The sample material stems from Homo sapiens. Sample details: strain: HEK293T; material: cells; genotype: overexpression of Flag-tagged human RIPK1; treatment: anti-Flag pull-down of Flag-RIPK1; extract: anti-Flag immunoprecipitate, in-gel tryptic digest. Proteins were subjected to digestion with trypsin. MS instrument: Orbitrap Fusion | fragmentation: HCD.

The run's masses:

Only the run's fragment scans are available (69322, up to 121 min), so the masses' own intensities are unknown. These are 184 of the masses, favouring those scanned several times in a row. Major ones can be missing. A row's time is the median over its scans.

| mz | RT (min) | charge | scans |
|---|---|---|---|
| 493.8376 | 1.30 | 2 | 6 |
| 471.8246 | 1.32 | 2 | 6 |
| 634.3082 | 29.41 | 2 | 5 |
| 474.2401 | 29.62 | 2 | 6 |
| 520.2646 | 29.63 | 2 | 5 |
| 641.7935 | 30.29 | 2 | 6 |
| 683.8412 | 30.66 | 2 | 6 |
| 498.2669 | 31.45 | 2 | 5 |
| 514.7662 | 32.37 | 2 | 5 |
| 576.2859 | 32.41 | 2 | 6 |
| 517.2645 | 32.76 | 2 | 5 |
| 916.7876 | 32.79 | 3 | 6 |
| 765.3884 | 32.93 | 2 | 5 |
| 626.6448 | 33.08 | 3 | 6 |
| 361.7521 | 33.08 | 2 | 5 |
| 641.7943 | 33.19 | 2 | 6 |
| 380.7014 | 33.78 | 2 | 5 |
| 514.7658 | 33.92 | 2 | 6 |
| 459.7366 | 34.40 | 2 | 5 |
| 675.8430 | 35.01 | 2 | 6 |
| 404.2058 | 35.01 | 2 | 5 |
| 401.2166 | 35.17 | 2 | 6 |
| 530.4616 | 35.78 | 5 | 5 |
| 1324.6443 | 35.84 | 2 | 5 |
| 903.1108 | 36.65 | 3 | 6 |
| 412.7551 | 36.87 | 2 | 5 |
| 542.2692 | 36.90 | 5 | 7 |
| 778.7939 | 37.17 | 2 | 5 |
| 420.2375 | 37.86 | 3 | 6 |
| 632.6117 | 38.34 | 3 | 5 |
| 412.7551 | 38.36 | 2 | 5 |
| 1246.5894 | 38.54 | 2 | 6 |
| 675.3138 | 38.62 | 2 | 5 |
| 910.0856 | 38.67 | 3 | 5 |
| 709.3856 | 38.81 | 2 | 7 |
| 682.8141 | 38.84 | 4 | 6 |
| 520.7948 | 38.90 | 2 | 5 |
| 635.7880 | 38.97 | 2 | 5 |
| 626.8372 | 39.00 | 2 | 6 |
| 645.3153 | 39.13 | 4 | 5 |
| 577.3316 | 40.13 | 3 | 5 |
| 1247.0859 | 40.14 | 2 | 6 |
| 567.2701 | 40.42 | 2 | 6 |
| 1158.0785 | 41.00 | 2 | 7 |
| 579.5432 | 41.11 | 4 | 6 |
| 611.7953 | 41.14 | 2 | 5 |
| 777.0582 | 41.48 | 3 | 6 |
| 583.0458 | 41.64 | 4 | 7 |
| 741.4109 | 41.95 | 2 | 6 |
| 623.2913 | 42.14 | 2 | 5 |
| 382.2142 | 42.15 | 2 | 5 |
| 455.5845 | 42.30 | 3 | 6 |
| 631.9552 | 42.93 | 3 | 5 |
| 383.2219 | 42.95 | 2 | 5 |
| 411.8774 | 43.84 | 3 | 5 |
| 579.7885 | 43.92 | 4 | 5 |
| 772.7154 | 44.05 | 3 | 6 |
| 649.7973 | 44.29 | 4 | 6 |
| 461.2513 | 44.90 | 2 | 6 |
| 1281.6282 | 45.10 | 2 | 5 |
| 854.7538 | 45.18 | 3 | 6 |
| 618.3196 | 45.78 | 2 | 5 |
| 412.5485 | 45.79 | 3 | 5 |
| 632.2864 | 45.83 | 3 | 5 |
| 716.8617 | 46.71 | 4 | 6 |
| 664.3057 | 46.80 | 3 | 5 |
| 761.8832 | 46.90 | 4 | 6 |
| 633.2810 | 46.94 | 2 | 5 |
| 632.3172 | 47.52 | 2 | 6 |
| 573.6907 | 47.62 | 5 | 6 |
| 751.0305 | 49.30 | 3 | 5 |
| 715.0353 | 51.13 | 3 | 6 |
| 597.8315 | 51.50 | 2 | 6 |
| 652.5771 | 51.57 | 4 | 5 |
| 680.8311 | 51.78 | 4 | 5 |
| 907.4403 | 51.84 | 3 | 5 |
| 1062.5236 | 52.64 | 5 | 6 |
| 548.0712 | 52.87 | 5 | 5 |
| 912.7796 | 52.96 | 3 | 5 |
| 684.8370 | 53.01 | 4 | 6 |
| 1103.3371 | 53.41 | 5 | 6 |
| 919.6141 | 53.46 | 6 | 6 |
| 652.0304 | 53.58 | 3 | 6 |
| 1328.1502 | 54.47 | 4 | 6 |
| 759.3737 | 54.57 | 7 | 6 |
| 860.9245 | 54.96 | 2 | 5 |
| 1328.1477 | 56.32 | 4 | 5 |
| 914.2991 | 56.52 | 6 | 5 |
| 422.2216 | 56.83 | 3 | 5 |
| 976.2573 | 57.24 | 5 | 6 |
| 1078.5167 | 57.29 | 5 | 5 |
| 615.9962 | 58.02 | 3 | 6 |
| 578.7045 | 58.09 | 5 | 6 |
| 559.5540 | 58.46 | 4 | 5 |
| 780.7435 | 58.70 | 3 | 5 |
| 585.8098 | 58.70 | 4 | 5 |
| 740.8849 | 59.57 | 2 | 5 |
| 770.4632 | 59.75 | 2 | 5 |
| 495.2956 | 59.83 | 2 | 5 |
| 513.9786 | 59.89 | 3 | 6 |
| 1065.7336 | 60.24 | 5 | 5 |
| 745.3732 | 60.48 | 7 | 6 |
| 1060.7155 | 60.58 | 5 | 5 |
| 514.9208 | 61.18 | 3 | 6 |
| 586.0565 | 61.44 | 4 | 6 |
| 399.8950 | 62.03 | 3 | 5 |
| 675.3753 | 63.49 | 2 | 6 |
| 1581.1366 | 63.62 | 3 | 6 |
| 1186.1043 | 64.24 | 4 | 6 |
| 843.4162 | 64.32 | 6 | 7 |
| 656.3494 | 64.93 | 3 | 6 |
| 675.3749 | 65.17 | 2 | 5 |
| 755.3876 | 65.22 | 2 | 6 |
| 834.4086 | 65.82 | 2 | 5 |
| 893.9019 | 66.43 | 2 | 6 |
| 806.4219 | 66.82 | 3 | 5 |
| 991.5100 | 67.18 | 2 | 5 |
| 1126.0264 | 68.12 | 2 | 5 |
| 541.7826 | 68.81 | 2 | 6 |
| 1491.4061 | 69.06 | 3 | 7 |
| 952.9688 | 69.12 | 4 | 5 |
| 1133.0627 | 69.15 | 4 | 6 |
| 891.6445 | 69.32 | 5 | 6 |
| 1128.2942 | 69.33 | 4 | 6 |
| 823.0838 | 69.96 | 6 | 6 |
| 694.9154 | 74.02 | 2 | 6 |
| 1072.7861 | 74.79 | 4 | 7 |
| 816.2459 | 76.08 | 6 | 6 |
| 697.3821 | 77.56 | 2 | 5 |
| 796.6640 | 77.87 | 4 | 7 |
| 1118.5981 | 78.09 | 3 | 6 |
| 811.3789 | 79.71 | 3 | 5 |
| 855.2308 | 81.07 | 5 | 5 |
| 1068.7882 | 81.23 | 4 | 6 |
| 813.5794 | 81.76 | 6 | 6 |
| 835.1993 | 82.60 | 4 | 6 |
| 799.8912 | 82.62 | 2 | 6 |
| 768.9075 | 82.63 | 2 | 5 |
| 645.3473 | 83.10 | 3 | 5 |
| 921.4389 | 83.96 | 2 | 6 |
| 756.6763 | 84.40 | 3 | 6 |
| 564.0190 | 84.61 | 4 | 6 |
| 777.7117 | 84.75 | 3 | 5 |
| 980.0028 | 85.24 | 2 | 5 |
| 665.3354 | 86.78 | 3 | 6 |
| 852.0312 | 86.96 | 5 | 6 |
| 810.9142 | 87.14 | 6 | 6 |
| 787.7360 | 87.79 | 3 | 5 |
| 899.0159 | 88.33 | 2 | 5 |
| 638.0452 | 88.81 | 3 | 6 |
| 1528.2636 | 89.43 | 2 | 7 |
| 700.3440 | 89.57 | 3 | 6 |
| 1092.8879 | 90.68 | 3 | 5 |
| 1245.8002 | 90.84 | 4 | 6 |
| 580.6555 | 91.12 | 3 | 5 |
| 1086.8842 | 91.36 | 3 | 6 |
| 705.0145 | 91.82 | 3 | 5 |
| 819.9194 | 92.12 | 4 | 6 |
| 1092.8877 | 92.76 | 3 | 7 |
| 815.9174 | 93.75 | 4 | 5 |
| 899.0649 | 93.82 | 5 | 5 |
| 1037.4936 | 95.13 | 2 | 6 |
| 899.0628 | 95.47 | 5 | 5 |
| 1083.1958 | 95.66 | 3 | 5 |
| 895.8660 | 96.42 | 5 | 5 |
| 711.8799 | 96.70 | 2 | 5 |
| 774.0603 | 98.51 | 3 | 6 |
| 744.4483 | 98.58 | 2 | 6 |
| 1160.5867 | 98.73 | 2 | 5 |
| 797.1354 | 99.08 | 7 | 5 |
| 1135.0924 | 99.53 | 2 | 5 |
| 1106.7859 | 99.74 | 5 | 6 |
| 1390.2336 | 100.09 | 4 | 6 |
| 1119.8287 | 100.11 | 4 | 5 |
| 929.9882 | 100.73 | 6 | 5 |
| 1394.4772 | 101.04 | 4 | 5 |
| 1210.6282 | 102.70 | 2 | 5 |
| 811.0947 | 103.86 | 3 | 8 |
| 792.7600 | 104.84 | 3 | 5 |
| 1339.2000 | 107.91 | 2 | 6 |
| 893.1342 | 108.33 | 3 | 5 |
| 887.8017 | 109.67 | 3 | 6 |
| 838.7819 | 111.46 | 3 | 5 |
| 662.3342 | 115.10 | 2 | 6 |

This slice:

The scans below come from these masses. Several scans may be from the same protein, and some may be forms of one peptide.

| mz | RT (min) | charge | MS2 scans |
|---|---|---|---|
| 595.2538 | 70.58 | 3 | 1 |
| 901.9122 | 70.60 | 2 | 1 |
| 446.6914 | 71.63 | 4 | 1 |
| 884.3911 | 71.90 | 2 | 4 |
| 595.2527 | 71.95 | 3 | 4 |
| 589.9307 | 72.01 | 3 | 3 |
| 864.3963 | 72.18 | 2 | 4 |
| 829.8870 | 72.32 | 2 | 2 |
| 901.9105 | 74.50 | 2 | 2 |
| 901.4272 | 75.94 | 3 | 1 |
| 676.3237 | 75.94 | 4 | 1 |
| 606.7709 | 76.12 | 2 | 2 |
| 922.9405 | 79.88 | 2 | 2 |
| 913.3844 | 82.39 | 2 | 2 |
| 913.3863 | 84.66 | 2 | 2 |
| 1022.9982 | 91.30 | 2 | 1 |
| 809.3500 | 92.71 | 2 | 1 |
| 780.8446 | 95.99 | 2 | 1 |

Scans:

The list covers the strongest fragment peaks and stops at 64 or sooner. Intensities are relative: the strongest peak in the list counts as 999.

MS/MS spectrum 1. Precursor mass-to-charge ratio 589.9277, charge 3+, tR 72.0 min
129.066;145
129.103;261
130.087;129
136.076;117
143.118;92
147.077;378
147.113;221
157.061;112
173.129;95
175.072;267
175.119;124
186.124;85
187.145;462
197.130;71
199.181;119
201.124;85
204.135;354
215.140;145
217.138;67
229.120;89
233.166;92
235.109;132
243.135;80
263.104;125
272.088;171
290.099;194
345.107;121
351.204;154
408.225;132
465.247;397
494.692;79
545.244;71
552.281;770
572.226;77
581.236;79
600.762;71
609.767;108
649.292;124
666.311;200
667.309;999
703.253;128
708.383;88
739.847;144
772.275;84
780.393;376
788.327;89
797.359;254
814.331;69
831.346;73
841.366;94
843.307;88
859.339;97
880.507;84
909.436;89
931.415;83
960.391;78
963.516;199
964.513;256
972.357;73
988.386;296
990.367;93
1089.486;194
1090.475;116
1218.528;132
Peptide call: SSDFLESAELDSGGFGK, carrying a sodium ion in place of a proton (+21.982 Da) at an undetermined site, probability 0.90
Fragment matches: 129.103 -> y1-18, 130.087 -> y1-17, 147.077 -> a2, 147.113 -> y1, 157.061 -> b2-18, 175.072 -> b2, 186.124 -> y2-18, 201.124 -> int(LD-28), 204.135 -> y2, 215.140 -> int(LE-28), 229.120 -> int(LD), 235.109 -> int(DF-28), 243.135 -> int(LE), 263.104 -> int(DF), 272.088 -> b3-18, 290.099 -> b3, 351.204 -> y3, 408.225 -> y4, 465.247 -> y5, 545.244 -> y11^2, 552.281 -> y6, 600.762 -> y12-18^2, 609.767 -> y12^2, 649.292 -> y7-18, 666.311 -> y13^2, 667.309 -> y7, 739.847 -> y14^2, 780.393 -> y8, 797.359 -> y15^2, 931.415 -> y9, 960.391 -> a9, 988.386 -> b9, 1089.486 -> y11, 1218.528 -> y12

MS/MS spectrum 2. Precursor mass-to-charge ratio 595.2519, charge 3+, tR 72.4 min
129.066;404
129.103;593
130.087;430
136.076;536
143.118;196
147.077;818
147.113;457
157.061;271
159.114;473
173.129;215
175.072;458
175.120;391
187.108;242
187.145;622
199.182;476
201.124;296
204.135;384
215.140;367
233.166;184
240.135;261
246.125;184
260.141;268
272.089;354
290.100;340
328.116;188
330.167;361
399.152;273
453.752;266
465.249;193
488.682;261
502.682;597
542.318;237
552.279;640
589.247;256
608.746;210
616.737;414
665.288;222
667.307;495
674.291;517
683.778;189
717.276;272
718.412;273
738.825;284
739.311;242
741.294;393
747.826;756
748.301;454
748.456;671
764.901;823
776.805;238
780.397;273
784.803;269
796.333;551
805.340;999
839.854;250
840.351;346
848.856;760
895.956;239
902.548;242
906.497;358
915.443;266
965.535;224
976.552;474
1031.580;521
Relative to scan 1, the neutral mass is about 15.97 Da heavier. The peaks in common include that scan's b2, b3, y1, y2, y5, y6, y7 and y8. Moved by the same mass, divided by the ion's charge: that scan's y13^2 to 674.291, y14^2 to 747.826, y15^2 to 805.340.
Peptide call: SSDFLESAELDSGGFGK + a calcium ion in place of two protons (+37.947 Da) (site open), probability 0.90
Fragment matches: 129.103 -> y1-18, 130.087 -> y1-17, 147.077 -> a2, 147.113 -> y1, 157.061 -> b2-18, 175.072 -> b2, 187.108 -> y2-17, 204.135 -> y2, 272.089 -> b3-18, 290.100 -> b3, 330.167 -> int(LES), 465.249 -> y5, 552.279 -> y6, 589.247 -> precursor-18^3, 608.746 -> y12-18^2, 665.288 -> y13-18^2, 667.307 -> y7, 674.291 -> y13^2, 738.825 -> y14-18^2, 739.311 -> y14-17^2, 747.826 -> y14^2, 780.397 -> y8, 796.333 -> y15-18^2, 805.340 -> y15^2, 839.854 -> y16-18^2, 840.351 -> y16-17^2, 848.856 -> y16^2

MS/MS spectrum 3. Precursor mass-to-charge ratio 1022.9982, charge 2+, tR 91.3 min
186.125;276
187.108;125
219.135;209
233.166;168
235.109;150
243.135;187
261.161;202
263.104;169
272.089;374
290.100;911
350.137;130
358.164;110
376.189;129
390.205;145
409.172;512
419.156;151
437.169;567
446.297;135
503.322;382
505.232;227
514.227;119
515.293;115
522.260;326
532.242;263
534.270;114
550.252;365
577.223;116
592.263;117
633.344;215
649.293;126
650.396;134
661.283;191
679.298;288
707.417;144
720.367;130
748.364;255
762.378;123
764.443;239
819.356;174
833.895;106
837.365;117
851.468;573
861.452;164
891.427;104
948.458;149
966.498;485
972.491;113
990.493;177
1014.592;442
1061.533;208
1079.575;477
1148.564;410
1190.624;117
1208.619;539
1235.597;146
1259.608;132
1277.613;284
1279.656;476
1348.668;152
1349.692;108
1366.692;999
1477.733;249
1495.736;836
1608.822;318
Against scan 1, the neutral mass is about 277.22 Da heavier. The peaks in common include scan 1's b3. Shifted by that mass, divided by the ion's charge: scan 1's y9 to 1208.619 (y12 here), y11 to 1366.692 (y14 here), y12 to 1495.736 (y15 here), y12^2 to 748.364 (y15^2 here).
Peptide call: SSDFLESAELDSGGFGKVSL, probability 0.99
Fragment matches: 186.125 -> int(GK), 187.108 -> int(VS), 219.135 -> y2, 233.166 -> int(FL-28), 235.109 -> int(DF-28), 243.135 -> int(LE), 261.161 -> int(FL), 263.104 -> int(DF), 272.089 -> b3-18, 290.100 -> b3, 350.137 -> int(SDF), 358.164 -> int(ELD), 376.189 -> int(DFL), 390.205 -> int(FLE), 409.172 -> a4, 419.156 -> b4-18, 437.169 -> b4, 446.297 -> y4, 503.322 -> y5, 505.232 -> int(DFLE), 522.260 -> a5, 532.242 -> b5-18, 550.252 -> b5, 650.396 -> y6, 661.283 -> b6-18, 679.298 -> b6, 707.417 -> y7, 748.364 -> y15^2, 764.443 -> y8, 819.356 -> b8-18, 837.365 -> b8, 851.468 -> y9, 966.498 -> y10, 1079.575 -> y11, 1190.624 -> y12-18, 1208.619 -> y12, 1279.656 -> y13, 1348.668 -> y14-18, 1366.692 -> y14, 1477.733 -> y15-18, 1495.736 -> y15, 1608.822 -> y16

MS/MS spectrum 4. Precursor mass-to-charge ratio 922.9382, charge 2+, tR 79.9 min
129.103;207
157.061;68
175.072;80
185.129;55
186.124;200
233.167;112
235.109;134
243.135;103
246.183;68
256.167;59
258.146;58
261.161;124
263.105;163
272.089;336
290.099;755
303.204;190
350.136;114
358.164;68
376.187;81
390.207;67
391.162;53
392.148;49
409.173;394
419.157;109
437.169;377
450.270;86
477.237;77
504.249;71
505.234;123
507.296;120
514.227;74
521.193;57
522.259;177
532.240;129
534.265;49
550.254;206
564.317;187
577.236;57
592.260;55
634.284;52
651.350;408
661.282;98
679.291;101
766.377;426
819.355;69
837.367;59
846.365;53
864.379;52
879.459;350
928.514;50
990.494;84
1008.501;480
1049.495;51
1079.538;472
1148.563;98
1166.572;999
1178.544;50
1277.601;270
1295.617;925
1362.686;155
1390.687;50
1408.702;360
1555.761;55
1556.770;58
Relative to scan 3, the neutral mass is about 200.12 Da lighter. The peaks in common include that scan's b3, b4, b5, b6 and b8. Shifted by that mass: scan 3's y4 to 246.183 (y2 here), y5 to 303.204 (y3 here), y6 to 450.270 (y4 here), y7 to 507.296 (y5 here), y8 to 564.317 (y6 here).
Peptide call: SSDFLESAELDSGGFGKV, probability 0.99
Fragment matches: 157.061 -> b2-18, 175.072 -> b2, 186.124 -> int(GK), 233.167 -> int(FL-28), 235.109 -> int(DF-28), 243.135 -> int(LE), 246.183 -> y2, 261.161 -> int(FL), 263.105 -> int(DF), 272.089 -> b3-18, 290.099 -> b3, 303.204 -> y3, 350.136 -> int(SDF), 358.164 -> int(ELD), 376.187 -> int(DFL), 390.207 -> int(FLE), 409.173 -> a4, 419.157 -> b4-18, 437.169 -> b4, 450.270 -> y4, 477.237 -> int(FLES), 505.234 -> int(DFLE), 507.296 -> y5, 522.259 -> a5, 532.240 -> b5-18, 550.254 -> b5, 564.317 -> y6, 651.350 -> y7, 661.282 -> b6-18, 679.291 -> b6, 766.377 -> y8, 819.355 -> b8-18, 837.367 -> b8, 879.459 -> y9, 990.494 -> y10-18, 1008.501 -> y10, 1079.538 -> y11, 1148.563 -> y12-18, 1166.572 -> y12, 1277.601 -> y13-18, 1295.617 -> y13, 1390.687 -> y14-18, 1408.702 -> y14, 1555.761 -> y15, 1556.770 -> y15 iso1

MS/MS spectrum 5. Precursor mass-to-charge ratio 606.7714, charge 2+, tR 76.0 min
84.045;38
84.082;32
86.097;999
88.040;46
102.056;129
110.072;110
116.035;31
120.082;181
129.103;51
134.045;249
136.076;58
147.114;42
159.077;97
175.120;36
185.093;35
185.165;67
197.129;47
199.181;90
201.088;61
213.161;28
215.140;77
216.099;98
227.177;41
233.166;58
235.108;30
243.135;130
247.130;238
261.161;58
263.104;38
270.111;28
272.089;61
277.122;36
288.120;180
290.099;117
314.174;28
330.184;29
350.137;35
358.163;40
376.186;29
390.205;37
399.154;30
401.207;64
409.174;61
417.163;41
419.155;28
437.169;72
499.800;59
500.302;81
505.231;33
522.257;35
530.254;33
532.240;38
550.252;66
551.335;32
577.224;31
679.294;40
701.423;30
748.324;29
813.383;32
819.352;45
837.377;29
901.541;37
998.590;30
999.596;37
Relative to scan 4, this peptide measures about 632.33 Da lighter. Shared peaks include scan 4's b3, b4, b5 and b6. Shifted by that mass: scan 4's y8 to 134.045 (y1 here), y9 to 247.130 (y2 here).
Peptide call: SSDFLESAELD, probability 0.99
Fragment matches: 84.045 -> imm(E-18), 86.097 -> imm(L/I), 88.040 -> imm(D), 102.056 -> imm(E), 116.035 -> y1-18, 120.082 -> imm(F), 134.045 -> y1, 159.077 -> int(SA), 201.088 -> int(AE), 215.140 -> int(LE-28), 233.166 -> int(FL-28), 235.108 -> int(DF-28), 243.135 -> int(LE), 247.130 -> y2, 261.161 -> int(FL), 263.104 -> int(DF), 270.111 -> int(ESA-18), 272.089 -> b3-18, 288.120 -> int(ESA), 290.099 -> b3, 314.174 -> int(AEL), 350.137 -> int(SDF), 358.163 -> y3-18, 376.186 -> int(DFL), 390.205 -> int(FLE), 401.207 -> int(LESA), 409.174 -> a4, 417.163 -> int(ESAE), 419.155 -> b4-18, 437.169 -> b4, 505.231 -> int(DFLE), 522.257 -> a5, 532.240 -> b5-18, 550.252 -> b5, 679.294 -> b6, 748.324 -> b7-18, 819.352 -> b8-18

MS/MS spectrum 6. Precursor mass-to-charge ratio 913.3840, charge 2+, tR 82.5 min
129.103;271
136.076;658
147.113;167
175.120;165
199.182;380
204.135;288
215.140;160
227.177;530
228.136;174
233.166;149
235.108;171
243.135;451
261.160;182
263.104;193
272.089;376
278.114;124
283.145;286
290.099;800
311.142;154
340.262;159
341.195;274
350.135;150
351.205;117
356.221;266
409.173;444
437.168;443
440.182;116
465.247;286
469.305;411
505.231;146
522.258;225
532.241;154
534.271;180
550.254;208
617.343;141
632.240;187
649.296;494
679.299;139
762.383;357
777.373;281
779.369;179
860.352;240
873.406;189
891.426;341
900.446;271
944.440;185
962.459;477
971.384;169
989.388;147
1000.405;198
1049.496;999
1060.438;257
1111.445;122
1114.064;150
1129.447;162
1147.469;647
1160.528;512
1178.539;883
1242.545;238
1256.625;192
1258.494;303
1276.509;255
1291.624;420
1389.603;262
Against scan 4, the neutral mass is about 19.11 Da lighter. Shared peaks include that scan's b3, b4, b5 and b6. Shifted by that mass: scan 4's y7 to 632.240 (y6 here), y9 to 860.352 (y8 here), y10 to 989.388 (y9 here), y11 to 1060.438 (y10 here), y12 to 1147.469 (y11 here).
Peptide call: SSDFLESAELDS[Phospho]GGFGK, probability 0.99
Fragment matches: 129.103 -> y1-18, 147.113 -> y1, 204.135 -> y2, 215.140 -> int(LE-28), 233.166 -> int(FL-28), 235.108 -> int(DF-28), 243.135 -> int(LE), 261.160 -> int(FL), 263.104 -> int(DF), 272.089 -> b3-18, 290.099 -> b3, 350.135 -> int(SDF), 351.205 -> y3, 409.173 -> a4, 437.168 -> b4, 465.247 -> y5, 505.231 -> int(DFLE), 522.258 -> a5, 532.241 -> b5-18, 534.271 -> y6-98, 550.254 -> b5, 632.240 -> y6, 649.296 -> y7-98, 679.299 -> b6, 762.383 -> y8-98, 777.373 -> y15-98^2, 860.352 -> y8, 891.426 -> y9-98, 962.459 -> y10-98, 971.384 -> y9-18, 989.388 -> y9, 1049.496 -> y11-98, 1060.438 -> y10, 1129.447 -> y11-18, 1147.469 -> y11, 1178.539 -> y12-98, 1258.494 -> y12-18, 1276.509 -> y12, 1291.624 -> y13-98, 1389.603 -> y13

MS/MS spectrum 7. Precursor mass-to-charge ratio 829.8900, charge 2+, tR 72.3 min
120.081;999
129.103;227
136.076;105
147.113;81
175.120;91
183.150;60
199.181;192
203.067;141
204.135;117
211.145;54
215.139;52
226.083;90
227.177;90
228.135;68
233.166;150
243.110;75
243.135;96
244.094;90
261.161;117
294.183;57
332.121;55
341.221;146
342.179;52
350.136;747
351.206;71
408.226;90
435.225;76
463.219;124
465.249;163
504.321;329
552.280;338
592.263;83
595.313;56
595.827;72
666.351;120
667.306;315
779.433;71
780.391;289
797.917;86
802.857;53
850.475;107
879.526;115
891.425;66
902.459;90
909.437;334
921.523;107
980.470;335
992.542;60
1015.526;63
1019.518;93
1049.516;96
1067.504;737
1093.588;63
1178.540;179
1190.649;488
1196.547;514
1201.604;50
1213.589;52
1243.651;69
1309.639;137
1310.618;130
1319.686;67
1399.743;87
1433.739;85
Compared with scan 1, the neutral mass is about 109.00 Da lighter. Recurring here: that scan's y1, y2, y3, y4, y5, y6, y7 and y8. Shifted by that mass: that scan's y11 to 980.470 (y10 here).
Peptide call: SDFLESAELDSGGFGK, probability 0.99
Fragment matches: 120.081 -> imm(F), 129.103 -> y1-18, 147.113 -> y1, 203.067 -> b2, 204.135 -> y2, 215.139 -> int(LE-28), 233.166 -> int(FL-28), 243.135 -> int(LE), 261.161 -> int(FL), 332.121 -> b3-18, 350.136 -> b3, 351.206 -> y3, 408.226 -> y4, 435.225 -> a4, 463.219 -> b4, 465.249 -> y5, 552.280 -> y6, 592.263 -> b5, 667.306 -> y7, 780.391 -> y8, 891.425 -> y9-18, 909.437 -> y9, 980.470 -> y10, 1067.504 -> y11, 1178.540 -> y12-18, 1196.547 -> y12, 1309.639 -> y13

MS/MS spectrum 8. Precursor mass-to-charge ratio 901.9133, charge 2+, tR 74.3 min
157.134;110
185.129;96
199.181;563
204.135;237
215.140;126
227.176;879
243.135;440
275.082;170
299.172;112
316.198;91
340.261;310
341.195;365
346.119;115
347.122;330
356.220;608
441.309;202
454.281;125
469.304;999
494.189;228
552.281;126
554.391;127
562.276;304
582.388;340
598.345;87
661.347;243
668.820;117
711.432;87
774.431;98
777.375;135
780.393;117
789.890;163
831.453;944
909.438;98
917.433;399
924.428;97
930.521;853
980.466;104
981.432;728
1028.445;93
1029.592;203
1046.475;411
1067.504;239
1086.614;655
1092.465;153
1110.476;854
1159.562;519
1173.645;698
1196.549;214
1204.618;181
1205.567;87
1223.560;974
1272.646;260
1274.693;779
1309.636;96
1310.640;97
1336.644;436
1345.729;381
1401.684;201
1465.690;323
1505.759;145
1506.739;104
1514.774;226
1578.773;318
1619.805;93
Peptide call: [Carbamidomethyl]-SSDFLESAELDSGGFGK, probability 0.30 or SSD[Carbamidomethyl]FLESAELDSGGFGK, probability 0.05
Fragment matches (top candidate): 204.135 -> y2, 347.122 -> b3, 494.189 -> b4, 552.281 -> y6, 780.393 -> y8, 909.438 -> y9, 980.466 -> y10, 1067.504 -> y11, 1196.549 -> y12, 1309.636 -> y13, 1310.640 -> y13 iso1

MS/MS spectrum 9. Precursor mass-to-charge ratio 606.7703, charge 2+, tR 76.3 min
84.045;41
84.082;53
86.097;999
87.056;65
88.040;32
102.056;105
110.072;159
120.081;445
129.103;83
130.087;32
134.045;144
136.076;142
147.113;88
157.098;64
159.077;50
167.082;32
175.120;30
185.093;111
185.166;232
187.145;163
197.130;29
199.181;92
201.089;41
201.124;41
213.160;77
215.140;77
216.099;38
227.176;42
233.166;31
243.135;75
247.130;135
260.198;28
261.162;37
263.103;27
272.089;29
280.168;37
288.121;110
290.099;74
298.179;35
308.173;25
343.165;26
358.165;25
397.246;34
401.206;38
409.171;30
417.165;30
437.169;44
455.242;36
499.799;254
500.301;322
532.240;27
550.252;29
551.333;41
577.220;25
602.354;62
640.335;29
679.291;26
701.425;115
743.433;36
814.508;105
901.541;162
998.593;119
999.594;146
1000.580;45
The same precursor as scan 5 and at about the same time. Shared peaks include that scan's b3, b4, b5, b6, y1 and y2.
Peptide call: SSDFLESAELD, probability 0.85
Fragment matches: 84.045 -> imm(E-18), 86.097 -> imm(L/I), 88.040 -> imm(D), 102.056 -> imm(E), 120.081 -> imm(F), 134.045 -> y1, 247.130 -> y2, 272.089 -> b3-18, 288.121 -> int(ESA), 290.099 -> b3, 358.165 -> y3-18, 401.206 -> int(LESA), 409.171 -> a4, 417.165 -> int(ESAE), 437.169 -> b4, 532.240 -> b5-18, 550.252 -> b5, 679.291 -> b6

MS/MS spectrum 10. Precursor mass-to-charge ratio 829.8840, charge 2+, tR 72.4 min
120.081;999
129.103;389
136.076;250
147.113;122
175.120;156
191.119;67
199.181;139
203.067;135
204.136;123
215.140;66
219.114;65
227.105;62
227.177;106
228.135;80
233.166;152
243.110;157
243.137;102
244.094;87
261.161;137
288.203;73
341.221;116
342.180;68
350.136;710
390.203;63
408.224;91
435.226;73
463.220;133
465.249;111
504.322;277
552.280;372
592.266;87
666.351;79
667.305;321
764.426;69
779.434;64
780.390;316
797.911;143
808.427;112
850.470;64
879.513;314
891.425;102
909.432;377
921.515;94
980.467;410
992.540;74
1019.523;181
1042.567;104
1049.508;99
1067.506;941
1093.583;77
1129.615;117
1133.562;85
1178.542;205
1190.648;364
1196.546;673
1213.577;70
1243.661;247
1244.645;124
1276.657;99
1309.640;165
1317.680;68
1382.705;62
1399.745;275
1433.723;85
Same precursor as scan 7 and at about the same time. The peaks in common include that scan's y6, y7, y8, y9, y10, y11, y12 and y13.
Peptide call: SDFLESAELDSGGFGK, probability 0.99
Fragment matches: 120.081 -> imm(F), 129.103 -> y1-18, 147.113 -> y1, 203.067 -> b2, 204.136 -> y2, 215.140 -> int(LE-28), 233.166 -> int(FL-28), 243.137 -> int(LE), 261.161 -> int(FL), 350.136 -> b3, 390.203 -> int(FLE), 408.224 -> y4, 435.226 -> a4, 463.220 -> b4, 465.249 -> y5, 552.280 -> y6, 592.266 -> b5, 667.305 -> y7, 780.390 -> y8, 891.425 -> y9-18, 909.432 -> y9, 980.467 -> y10, 1067.506 -> y11, 1178.542 -> y12-18, 1196.546 -> y12, 1309.640 -> y13

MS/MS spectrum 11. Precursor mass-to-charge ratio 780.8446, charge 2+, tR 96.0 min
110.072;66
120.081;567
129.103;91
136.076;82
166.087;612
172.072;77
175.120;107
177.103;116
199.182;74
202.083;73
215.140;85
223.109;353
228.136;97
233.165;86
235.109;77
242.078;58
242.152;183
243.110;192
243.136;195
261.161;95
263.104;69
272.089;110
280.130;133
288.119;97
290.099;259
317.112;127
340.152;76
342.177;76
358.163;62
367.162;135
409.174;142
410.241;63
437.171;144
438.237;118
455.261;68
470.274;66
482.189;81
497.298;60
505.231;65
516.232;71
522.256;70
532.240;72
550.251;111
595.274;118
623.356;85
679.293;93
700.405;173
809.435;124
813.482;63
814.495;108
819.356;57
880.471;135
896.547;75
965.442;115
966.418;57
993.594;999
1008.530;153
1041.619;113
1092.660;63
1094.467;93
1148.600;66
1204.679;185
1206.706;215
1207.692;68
Relative to scan 4, the neutral mass is about 284.19 Da lighter. Recurring here: that scan's b3, b4, b5 and b6. Shifted by that mass: scan 4's y4 to 166.087 (y1 here), y5 to 223.109 (y2 here), y6 to 280.130 (y3 here), y7 to 367.162 (y4 here), y8 to 482.189 (y5 here).
Peptide call: SSDFLESAELDSGGF, probability 0.99
Fragment matches: 120.081 -> imm(F), 166.087 -> y1, 202.083 -> int(SGG), 223.109 -> y2, 272.089 -> b3-18, 280.130 -> y3, 288.119 -> int(ESA), 290.099 -> b3, 317.112 -> int(DSGG), 340.152 -> int(ELD-18), 358.163 -> int(ELD), 367.162 -> y4, 409.174 -> a4, 437.171 -> b4, 482.189 -> y5, 505.231 -> int(DFLE), 522.256 -> a5, 532.240 -> b5-18, 550.251 -> b5, 595.274 -> y6, 679.293 -> b6, 819.356 -> b8-18

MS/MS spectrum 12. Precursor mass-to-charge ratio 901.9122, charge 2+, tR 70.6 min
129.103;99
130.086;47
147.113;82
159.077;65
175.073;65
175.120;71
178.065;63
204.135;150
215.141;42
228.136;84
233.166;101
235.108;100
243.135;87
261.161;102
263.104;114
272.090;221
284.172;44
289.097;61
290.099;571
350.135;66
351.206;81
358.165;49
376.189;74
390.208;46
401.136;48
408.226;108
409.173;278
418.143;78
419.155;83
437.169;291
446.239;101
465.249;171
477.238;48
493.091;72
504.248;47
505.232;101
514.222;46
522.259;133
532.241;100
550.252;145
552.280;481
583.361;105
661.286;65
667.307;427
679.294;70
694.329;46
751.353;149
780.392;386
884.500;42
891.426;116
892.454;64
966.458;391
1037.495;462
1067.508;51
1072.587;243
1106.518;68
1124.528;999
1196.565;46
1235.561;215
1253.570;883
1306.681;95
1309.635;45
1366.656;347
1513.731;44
Compared with scan 2, the neutral mass is about 19.08 Da heavier. The peaks in common include that scan's b2, b3, y1, y2, y5, y6, y7 and y8.
Peptide call: SSDFLESAE[Carbamidomethyl]LDSGGFGK, probability 0.90
Fragment matches: 129.103 -> y1-18, 130.086 -> y1-17, 147.113 -> y1, 159.077 -> int(SA), 175.073 -> b2, 204.135 -> y2, 215.141 -> int(LE-28), 233.166 -> int(FL-28), 235.108 -> int(DF-28), 243.135 -> int(LE), 261.161 -> int(FL), 263.104 -> int(DF), 272.090 -> b3-18, 290.099 -> b3, 350.135 -> int(SDF), 351.206 -> y3, 376.189 -> int(DFL), 408.226 -> y4, 409.173 -> a4, 419.155 -> b4-18, 437.169 -> b4, 465.249 -> y5, 477.238 -> int(FLES), 505.232 -> int(DFLE), 522.259 -> a5, 532.241 -> b5-18, 550.252 -> b5, 552.280 -> y6, 661.286 -> b6-18, 667.307 -> y7, 679.294 -> b6, 780.392 -> y8, 966.458 -> y9, 1037.495 -> y10, 1106.518 -> y11-18, 1124.528 -> y11, 1235.561 -> y12-18, 1253.570 -> y12, 1366.656 -> y13, 1513.731 -> y14

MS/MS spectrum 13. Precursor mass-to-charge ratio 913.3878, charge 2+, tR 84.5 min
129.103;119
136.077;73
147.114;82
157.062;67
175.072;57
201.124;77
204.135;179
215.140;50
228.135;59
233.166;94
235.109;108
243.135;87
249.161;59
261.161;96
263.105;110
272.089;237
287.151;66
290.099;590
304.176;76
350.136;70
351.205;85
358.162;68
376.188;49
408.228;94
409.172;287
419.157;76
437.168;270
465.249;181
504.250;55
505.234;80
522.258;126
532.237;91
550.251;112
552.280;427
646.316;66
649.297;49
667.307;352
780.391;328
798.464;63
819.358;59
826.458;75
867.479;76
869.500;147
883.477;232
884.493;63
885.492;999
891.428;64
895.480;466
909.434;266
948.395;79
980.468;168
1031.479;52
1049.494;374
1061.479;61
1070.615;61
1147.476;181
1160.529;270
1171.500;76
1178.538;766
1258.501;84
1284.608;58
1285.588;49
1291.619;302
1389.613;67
The same precursor as scan 6, but 2 min later. A modification may sit on another residue here, which would move the fragments between the two sites. Shared peaks include scan 6's b4, b5, y1, y2, y3, y5, y11 and y13.
Peptide call: SSDFLES[Phospho]AELDSGGFGK, probability 0.99
Fragment matches: 129.103 -> y1-18, 147.114 -> y1, 157.062 -> b2-18, 175.072 -> b2, 204.135 -> y2, 215.140 -> int(LE-28), 233.166 -> int(FL-28), 235.109 -> int(DF-28), 243.135 -> int(LE), 261.161 -> int(FL), 263.105 -> int(DF), 272.089 -> b3-18, 290.099 -> b3, 350.136 -> int(SDF), 351.205 -> y3, 358.162 -> int(ELD), 376.188 -> int(DFL), 408.228 -> y4, 409.172 -> a4, 419.157 -> b4-18, 437.168 -> b4, 465.249 -> y5, 505.234 -> int(DFLE), 522.258 -> a5, 532.237 -> b5-18, 550.251 -> b5, 552.280 -> y6, 646.316 -> y13-98^2, 649.297 -> y7-18, 667.307 -> y7, 780.391 -> y8, 819.358 -> b8-98, 891.428 -> y9-18, 909.434 -> y9, 948.395 -> b9-98, 980.468 -> y10, 1049.494 -> y11-98, 1061.479 -> b10-98, 1147.476 -> y11, 1178.538 -> y12-98, 1258.501 -> y12-18, 1291.619 -> y13-98, 1389.613 -> y13

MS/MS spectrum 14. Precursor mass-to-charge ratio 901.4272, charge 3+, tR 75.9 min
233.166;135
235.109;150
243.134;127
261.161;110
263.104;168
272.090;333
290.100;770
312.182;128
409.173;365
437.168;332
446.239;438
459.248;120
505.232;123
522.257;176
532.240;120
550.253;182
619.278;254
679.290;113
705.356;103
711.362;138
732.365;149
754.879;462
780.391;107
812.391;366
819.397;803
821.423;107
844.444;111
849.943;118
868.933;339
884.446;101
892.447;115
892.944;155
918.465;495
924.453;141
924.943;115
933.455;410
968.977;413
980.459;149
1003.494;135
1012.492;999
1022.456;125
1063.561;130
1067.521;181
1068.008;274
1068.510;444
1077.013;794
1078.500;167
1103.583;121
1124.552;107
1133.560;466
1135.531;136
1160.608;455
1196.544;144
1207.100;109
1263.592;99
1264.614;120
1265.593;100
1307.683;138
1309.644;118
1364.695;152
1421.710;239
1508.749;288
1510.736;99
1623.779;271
Compared with scan 3, the neutral mass is about 657.28 Da heavier. Shared peaks include that scan's b3, b4, b5 and b6. Shifted by that mass: that scan's y4 to 1103.583 (y8 here), y5 to 1160.608 (y9 here), y6 to 1307.683 (y10 here), y7 to 1364.695 (y11 here), y8 to 1421.710 (y12 here).
Peptide call: SSDFLESAELDSGGFGK[Carbamidomethyl]VSLC[Carbamidomethyl]FHR, probability 0.90
Fragment matches: 233.166 -> int(FL-28), 235.109 -> int(DF-28), 243.134 -> int(LE), 261.161 -> int(FL), 263.104 -> int(DF), 272.090 -> b3-18, 290.100 -> b3, 312.182 -> y2, 409.173 -> a4, 437.168 -> b4, 459.248 -> y3, 505.232 -> int(DFLE), 522.257 -> a5, 532.240 -> b5-18, 550.253 -> b5, 619.278 -> y4, 679.290 -> b6, 711.362 -> y12^2, 732.365 -> y5, 754.879 -> y13^2, 812.391 -> y14^2, 819.397 -> y6, 868.933 -> y15^2, 918.465 -> y7, 924.453 -> y16-18^2, 924.943 -> y16-17^2, 933.455 -> y16^2, 968.977 -> y17^2, 1003.494 -> y18-18^2, 1012.492 -> y18^2, 1068.008 -> y19-18^2, 1068.510 -> y19-18^2 iso1, 1077.013 -> y19^2, 1103.583 -> y8, 1124.552 -> y20-18^2, 1133.560 -> y20^2, 1160.608 -> y9, 1207.100 -> y21^2, 1264.614 -> y22^2, 1307.683 -> y10, 1364.695 -> y11, 1421.710 -> y12, 1508.749 -> y13, 1623.779 -> y14

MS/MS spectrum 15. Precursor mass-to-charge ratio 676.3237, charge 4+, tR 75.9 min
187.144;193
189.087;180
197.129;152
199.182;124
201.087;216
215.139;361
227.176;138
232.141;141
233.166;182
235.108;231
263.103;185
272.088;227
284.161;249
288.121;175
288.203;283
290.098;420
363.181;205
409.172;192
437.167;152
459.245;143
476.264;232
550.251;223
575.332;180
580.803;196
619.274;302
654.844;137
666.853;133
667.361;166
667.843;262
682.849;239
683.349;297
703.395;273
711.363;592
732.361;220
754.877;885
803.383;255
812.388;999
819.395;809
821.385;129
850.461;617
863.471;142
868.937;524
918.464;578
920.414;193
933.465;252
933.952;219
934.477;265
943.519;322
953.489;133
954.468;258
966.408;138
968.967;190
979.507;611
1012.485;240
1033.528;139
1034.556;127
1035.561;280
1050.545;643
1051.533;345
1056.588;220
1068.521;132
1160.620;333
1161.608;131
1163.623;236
The same neutral mass as scan 14, at another charge and at about the same time. The peaks in common include that scan's y7, y12^2, y13^2, y14^2, y15^2, y16^2, y17^2 and y18^2.
Peptide call: SSDFLESAELDSGGFGK[Carbamidomethyl]VSLC[Carbamidomethyl]FHR, probability 0.75
Fragment matches: 201.087 -> int(AE), 235.108 -> int(DF-28), 263.103 -> int(DF), 272.088 -> b3-18, 288.121 -> int(ESA), 290.098 -> b3, 409.172 -> a4, 437.167 -> b4, 459.245 -> y3, 550.251 -> b5, 580.803 -> y9^2, 619.274 -> y4, 682.849 -> y11^2, 683.349 -> y11^2 iso1, 711.363 -> y12^2, 732.361 -> y5, 754.877 -> y13^2, 803.383 -> y14-18^2, 812.388 -> y14^2, 819.395 -> y6, 868.937 -> y15^2, 918.464 -> y7, 933.465 -> y16^2, 966.408 -> b9, 968.967 -> y17^2, 1012.485 -> y18^2

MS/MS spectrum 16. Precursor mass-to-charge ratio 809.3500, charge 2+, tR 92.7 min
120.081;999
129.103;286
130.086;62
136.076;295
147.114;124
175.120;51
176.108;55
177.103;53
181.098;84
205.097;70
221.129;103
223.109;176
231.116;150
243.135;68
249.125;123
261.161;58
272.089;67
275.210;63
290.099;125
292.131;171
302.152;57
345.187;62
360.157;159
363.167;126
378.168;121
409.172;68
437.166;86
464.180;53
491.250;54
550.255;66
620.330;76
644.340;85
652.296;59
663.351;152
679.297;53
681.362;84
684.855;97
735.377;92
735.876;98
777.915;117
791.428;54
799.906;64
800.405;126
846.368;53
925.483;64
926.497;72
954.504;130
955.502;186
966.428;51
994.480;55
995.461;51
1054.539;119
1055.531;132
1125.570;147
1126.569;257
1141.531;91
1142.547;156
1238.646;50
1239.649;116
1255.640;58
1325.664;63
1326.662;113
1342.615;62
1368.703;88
Relative to scan 11, the neutral mass is about 57.01 Da heavier. Shared peaks include that scan's b3, b4, b5 and b6. Moved by the same mass: that scan's y6 to 652.296 (y7 here).
Peptide call: SSDFLESAELDSGGFG, probability 0.85
Fragment matches: 120.081 -> imm(F), 205.097 -> y2-18, 223.109 -> y2, 272.089 -> b3-18, 290.099 -> b3, 409.172 -> a4, 437.166 -> b4, 550.255 -> b5, 652.296 -> y7, 679.297 -> b6

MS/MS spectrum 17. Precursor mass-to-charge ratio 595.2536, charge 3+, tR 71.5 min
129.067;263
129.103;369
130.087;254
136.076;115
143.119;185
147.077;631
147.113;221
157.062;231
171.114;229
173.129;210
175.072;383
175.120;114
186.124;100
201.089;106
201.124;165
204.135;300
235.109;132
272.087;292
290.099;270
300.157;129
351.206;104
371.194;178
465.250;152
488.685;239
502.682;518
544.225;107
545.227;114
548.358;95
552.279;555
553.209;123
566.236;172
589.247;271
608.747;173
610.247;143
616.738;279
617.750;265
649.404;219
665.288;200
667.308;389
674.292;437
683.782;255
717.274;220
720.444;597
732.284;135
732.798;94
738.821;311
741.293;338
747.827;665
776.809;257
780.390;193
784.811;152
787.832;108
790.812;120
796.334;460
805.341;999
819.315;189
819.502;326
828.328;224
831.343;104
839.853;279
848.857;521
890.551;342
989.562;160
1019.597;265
Same precursor as scan 2. A modification may sit on another residue here, which would move the fragments between the two sites. Shared peaks include scan 2's y5, y6, y7, y8, y13^2, y14^2, y15^2 and y16^2.
Peptide call: SSDFLESAELDSGGFGK and a calcium ion in place of two protons (+37.947 Da), position not fixed by the fragments, probability 0.90
Fragment matches: 129.103 -> y1-18, 130.087 -> y1-17, 147.077 -> a2, 147.113 -> y1, 157.062 -> b2-18, 175.072 -> b2, 186.124 -> y2-18, 201.089 -> int(AE), 204.135 -> y2, 272.087 -> b3-18, 290.099 -> b3, 351.206 -> y3, 465.250 -> y5, 552.279 -> y6, 589.247 -> precursor-18^3, 608.747 -> y12-18^2, 617.750 -> y12^2, 665.288 -> y13-18^2, 667.308 -> y7, 674.292 -> y13^2, 738.821 -> y14-18^2, 747.827 -> y14^2, 780.390 -> y8, 796.334 -> y15-18^2, 805.341 -> y15^2, 839.853 -> y16-18^2, 848.857 -> y16^2

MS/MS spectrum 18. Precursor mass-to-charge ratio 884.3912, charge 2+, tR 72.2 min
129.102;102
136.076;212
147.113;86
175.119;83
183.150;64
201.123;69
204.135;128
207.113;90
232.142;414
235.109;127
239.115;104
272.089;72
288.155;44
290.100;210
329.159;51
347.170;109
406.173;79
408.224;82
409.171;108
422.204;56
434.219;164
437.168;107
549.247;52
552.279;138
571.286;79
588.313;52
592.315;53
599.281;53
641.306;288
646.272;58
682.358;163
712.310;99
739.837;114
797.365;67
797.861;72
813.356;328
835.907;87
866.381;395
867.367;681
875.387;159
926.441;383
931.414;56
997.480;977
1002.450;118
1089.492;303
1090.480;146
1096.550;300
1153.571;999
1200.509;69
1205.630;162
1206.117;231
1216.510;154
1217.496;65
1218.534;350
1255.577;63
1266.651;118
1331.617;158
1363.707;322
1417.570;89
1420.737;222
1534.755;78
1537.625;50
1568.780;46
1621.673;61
The same neutral mass as scan 1, in a different charge state and at about the same time. A modification may sit on another residue here, which would move the fragments between the two sites. The peaks in common include that scan's y2, y4, y6, y9, y11, y12, y14^2 and y15^2.
Peptide call: SSDFLESAELDSGGFGK with a sodium ion in place of a proton (+21.982 Da) (unlocalised), probability 0.90
Fragment matches: 129.102 -> y1-18, 147.113 -> y1, 204.135 -> y2, 272.089 -> b3-18, 290.100 -> b3, 408.224 -> y4, 409.171 -> a4, 437.168 -> b4, 552.279 -> y6, 739.837 -> y14^2, 797.365 -> y15^2, 797.861 -> y15^2 iso1, 875.387 -> precursor-18^2, 931.414 -> y9, 1002.450 -> y10, 1089.492 -> y11, 1200.509 -> y12-18, 1216.510 -> b11, 1218.534 -> y12, 1331.617 -> y13, 1417.570 -> b14, 1621.673 -> b16

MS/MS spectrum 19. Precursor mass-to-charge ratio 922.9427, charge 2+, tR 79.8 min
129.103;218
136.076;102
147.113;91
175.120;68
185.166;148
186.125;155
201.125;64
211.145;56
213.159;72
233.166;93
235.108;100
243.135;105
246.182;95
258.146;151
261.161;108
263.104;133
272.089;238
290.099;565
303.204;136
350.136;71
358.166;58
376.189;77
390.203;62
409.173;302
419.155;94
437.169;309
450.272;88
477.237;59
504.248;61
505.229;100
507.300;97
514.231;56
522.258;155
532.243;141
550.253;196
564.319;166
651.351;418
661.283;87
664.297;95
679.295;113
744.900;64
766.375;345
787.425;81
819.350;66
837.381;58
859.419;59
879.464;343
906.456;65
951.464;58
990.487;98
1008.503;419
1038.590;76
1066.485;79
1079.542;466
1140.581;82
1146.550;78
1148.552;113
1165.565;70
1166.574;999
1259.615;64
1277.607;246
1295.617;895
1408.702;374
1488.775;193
Same precursor as scan 4 and at about the same time. The peaks in common include that scan's y7, y8, y9, y10, y11, y12, y13 and y14.
Peptide call: SSDFLESAELDSGGFGKV, probability 0.99
Fragment matches: 186.125 -> int(GK), 233.166 -> int(FL-28), 235.108 -> int(DF-28), 243.135 -> int(LE), 246.182 -> y2, 261.161 -> int(FL), 263.104 -> int(DF), 272.089 -> b3-18, 290.099 -> b3, 303.204 -> y3, 350.136 -> int(SDF), 376.189 -> int(DFL), 390.203 -> int(FLE), 409.173 -> a4, 419.155 -> b4-18, 437.169 -> b4, 450.272 -> y4, 477.237 -> int(FLES), 505.229 -> int(DFLE), 507.300 -> y5, 522.258 -> a5, 532.243 -> b5-18, 550.253 -> b5, 564.319 -> y6, 651.351 -> y7, 661.283 -> b6-18, 679.295 -> b6, 766.375 -> y8, 819.350 -> b8-18, 879.464 -> y9, 990.487 -> y10-18, 1008.503 -> y10, 1079.542 -> y11, 1148.552 -> y12-18, 1166.574 -> y12, 1277.607 -> y13-18, 1295.617 -> y13, 1408.702 -> y14

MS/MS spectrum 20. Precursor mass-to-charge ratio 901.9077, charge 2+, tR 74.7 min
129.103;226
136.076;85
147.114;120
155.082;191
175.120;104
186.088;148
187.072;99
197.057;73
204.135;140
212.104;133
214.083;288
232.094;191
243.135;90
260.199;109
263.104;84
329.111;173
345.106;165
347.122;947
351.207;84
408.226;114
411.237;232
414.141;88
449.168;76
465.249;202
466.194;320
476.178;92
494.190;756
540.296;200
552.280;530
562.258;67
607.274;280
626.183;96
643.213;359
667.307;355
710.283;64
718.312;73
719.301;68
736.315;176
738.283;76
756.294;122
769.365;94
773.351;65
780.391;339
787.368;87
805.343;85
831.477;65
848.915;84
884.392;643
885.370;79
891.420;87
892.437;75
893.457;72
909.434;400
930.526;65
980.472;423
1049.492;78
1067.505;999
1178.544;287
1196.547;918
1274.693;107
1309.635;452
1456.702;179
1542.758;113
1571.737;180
The same precursor as scan 12, but 4 min later. A modification may sit on another residue here, which would move the fragments between the two sites. Shared peaks include scan 12's y1, y2, y3, y4, y5, y6, y7 and y8.
Peptide call: [Carbamidomethyl]-SSDFLESAELDSGGFGK, probability 0.65
Fragment matches: 129.103 -> y1-18, 147.114 -> y1, 204.135 -> y2, 214.083 -> b2-18, 232.094 -> b2, 243.135 -> int(LE), 263.104 -> int(DF), 329.111 -> b3-18, 347.122 -> b3, 351.207 -> y3, 408.226 -> y4, 465.249 -> y5, 466.194 -> a4, 476.178 -> b4-18, 494.190 -> b4, 552.280 -> y6, 607.274 -> b5, 667.307 -> y7, 718.312 -> b6-18, 736.315 -> b6, 780.391 -> y8, 805.343 -> b7-18, 891.420 -> y9-18, 909.434 -> y9, 980.472 -> y10, 1049.492 -> y11-18, 1067.505 -> y11, 1178.544 -> y12-18, 1196.547 -> y12, 1309.635 -> y13, 1456.702 -> y14, 1571.737 -> y15

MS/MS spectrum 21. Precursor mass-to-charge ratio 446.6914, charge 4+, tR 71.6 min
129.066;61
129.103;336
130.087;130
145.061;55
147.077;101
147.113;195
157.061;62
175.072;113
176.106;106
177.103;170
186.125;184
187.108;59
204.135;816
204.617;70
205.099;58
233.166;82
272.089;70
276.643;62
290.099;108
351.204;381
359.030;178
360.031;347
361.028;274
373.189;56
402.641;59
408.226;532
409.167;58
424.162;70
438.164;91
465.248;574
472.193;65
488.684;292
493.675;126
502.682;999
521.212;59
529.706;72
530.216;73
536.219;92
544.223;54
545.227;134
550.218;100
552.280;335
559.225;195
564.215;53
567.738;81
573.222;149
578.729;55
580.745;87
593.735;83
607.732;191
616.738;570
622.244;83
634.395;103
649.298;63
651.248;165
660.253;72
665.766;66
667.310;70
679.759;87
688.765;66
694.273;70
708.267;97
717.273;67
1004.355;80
Same neutral mass as scan 17, at another charge and at about the same time. The peaks in common include scan 17's b2, b3, y1, y2, y3, y5, y6 and y7.
Peptide call: SSDFLESAELDSGGFGK + a calcium ion in place of two protons (+37.947 Da) (site open), probability 0.90
Fragment matches: 129.103 -> y1-18, 130.087 -> y1-17, 147.077 -> a2, 147.113 -> y1, 157.061 -> b2-18, 175.072 -> b2, 176.106 -> y3^2, 186.125 -> y2-18, 187.108 -> y2-17, 204.135 -> y2, 204.617 -> y4^2, 272.089 -> b3-18, 276.643 -> y6^2, 290.099 -> b3, 351.204 -> y3, 408.226 -> y4, 465.248 -> y5, 552.280 -> y6, 649.298 -> y7-18, 667.310 -> y7, 1004.355 -> b9

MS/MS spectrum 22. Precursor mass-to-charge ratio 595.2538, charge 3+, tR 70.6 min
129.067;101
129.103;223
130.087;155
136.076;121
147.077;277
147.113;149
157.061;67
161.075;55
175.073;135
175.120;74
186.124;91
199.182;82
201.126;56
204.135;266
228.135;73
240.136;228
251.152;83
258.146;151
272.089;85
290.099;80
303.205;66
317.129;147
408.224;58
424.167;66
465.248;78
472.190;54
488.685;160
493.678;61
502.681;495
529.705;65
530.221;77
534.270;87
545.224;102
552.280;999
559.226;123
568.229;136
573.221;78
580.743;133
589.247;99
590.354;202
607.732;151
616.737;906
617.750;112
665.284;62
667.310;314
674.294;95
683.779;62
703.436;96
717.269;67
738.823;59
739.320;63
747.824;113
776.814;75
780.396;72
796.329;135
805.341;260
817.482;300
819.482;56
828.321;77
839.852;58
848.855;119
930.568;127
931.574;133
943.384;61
The same precursor as scan 17. The peaks in common include that scan's y6, y7, y8, y12^2, y13^2, y14^2, y15^2 and y16^2.
Peptide call: SSDFLESAELDSGGFGK, carrying a calcium ion in place of two protons (+37.947 Da) at an undetermined site, probability 0.90
Fragment matches: 129.103 -> y1-18, 130.087 -> y1-17, 147.077 -> a2, 147.113 -> y1, 157.061 -> b2-18, 175.073 -> b2, 186.124 -> y2-18, 204.135 -> y2, 272.089 -> b3-18, 290.099 -> b3, 408.224 -> y4, 465.248 -> y5, 534.270 -> y6-18, 552.280 -> y6, 589.247 -> precursor-18^3, 617.750 -> y12^2, 665.284 -> y13-18^2, 667.310 -> y7, 674.294 -> y13^2, 738.823 -> y14-18^2, 739.320 -> y14-17^2, 747.824 -> y14^2, 780.396 -> y8, 796.329 -> y15-18^2, 805.341 -> y15^2, 839.852 -> y16-18^2, 848.855 -> y16^2

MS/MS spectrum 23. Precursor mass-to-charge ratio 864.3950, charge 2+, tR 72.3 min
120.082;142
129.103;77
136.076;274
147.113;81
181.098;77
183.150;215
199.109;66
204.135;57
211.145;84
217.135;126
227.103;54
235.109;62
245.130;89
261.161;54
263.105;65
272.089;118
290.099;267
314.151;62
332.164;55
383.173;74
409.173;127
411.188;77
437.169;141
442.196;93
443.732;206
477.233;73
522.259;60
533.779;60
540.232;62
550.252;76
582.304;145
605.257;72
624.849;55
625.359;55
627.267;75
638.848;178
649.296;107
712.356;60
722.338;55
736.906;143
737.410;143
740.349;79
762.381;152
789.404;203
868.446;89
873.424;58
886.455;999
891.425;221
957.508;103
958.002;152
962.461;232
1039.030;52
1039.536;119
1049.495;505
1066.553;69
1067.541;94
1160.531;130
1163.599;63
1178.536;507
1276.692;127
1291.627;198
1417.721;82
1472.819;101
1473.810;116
Relative to scan 12, this peptide measures about 75.03 Da lighter. The peaks in common include that scan's b3, b4, b5, y1 and y2. Moved by the same mass: that scan's y9 to 891.425, y10 to 962.461, y11 to 1049.495, y12 to 1178.536, y13 to 1291.627.
Peptide call: SSDFLESAELD[Dehydrated]SGGFGK, probability 0.50 or SSDFLESAELDS[Dehydrated]GGFGK, probability 0.35
Fragment matches (top candidate): 120.082 -> imm(F), 129.103 -> y1-18, 147.113 -> y1, 204.135 -> y2, 272.089 -> b3-18, 290.099 -> b3, 409.173 -> a4, 411.188 -> int(AELD[Dehydrated]), 437.169 -> b4, 477.233 -> int(FLES), 522.259 -> a5, 550.252 -> b5, 649.296 -> y7, 762.381 -> y8, 891.425 -> y9, 962.461 -> y10, 1049.495 -> y11, 1160.531 -> y12-18, 1178.536 -> y12, 1291.627 -> y13

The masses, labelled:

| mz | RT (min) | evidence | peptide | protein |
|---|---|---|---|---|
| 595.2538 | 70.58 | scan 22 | SSDFLESAELDSGGFGK with a calcium ion in place of two protons (+37.947 Da); the site is not settled | RIPK1 |
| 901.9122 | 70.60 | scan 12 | SSDFLESAE[Carbamidomethyl]LDSGGFGK | RIPK1 |
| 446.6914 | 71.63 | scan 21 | SSDFLESAELDSGGFGK with a calcium ion in place of two protons (+37.947 Da) (unlocalised) | RIPK1 |
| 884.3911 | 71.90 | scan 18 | SSDFLESAELDSGGFGK, carrying a sodium ion in place of a proton (+21.982 Da) at an undetermined site | RIPK1 |
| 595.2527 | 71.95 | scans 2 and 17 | SSDFLESAELDSGGFGK, carrying a calcium ion in place of two protons (+37.947 Da) at an undetermined site | RIPK1 |
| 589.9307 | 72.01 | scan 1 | SSDFLESAELDSGGFGK plus a sodium ion in place of a proton (+21.982 Da), site not determined | RIPK1 |
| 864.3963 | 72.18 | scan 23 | SSDFLESAELD[Dehydrated]SGGFGK (site uncertain) | RIPK1 |
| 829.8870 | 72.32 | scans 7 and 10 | SDFLESAELDSGGFGK | RIPK1 |
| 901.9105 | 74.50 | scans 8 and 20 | [Carbamidomethyl]-SSDFLESAELDSGGFGK (uncertain) | RIPK1, if the peptide is right |
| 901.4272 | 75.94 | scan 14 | SSDFLESAELDSGGFGK[Carbamidomethyl]VSLC[Carbamidomethyl]FHR | RIPK1 |
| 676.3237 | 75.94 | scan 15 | SSDFLESAELDSGGFGK[Carbamidomethyl]VSLC[Carbamidomethyl]FHR (uncertain) | RIPK1, if the peptide is right |
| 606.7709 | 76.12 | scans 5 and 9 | SSDFLESAELD | RIPK1 |
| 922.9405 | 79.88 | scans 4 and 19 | SSDFLESAELDSGGFGKV | RIPK1 |
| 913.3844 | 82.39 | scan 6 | SSDFLESAELDS[Phospho]GGFGK | RIPK1 |
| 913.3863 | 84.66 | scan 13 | SSDFLES[Phospho]AELDSGGFGK | RIPK1 |
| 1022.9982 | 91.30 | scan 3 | SSDFLESAELDSGGFGKVSL | RIPK1 |
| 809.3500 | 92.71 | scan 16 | SSDFLESAELDSGGFG | RIPK1 |
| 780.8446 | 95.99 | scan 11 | SSDFLESAELDSGGF | RIPK1 |

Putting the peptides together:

- Scans 1, 2, 3, 4, 5, 6, 7, 9, 10, 11, 12, 13, 14, 16, 17, 18, 19, 21, 22 and 23: 8 peptides of Receptor-interacting serine/threonine-protein kinase 1 (RIPK1, Q13546). These scans cover residues 14-37 of its 671 residues. Scans 8, 15 and 20 may belong here too.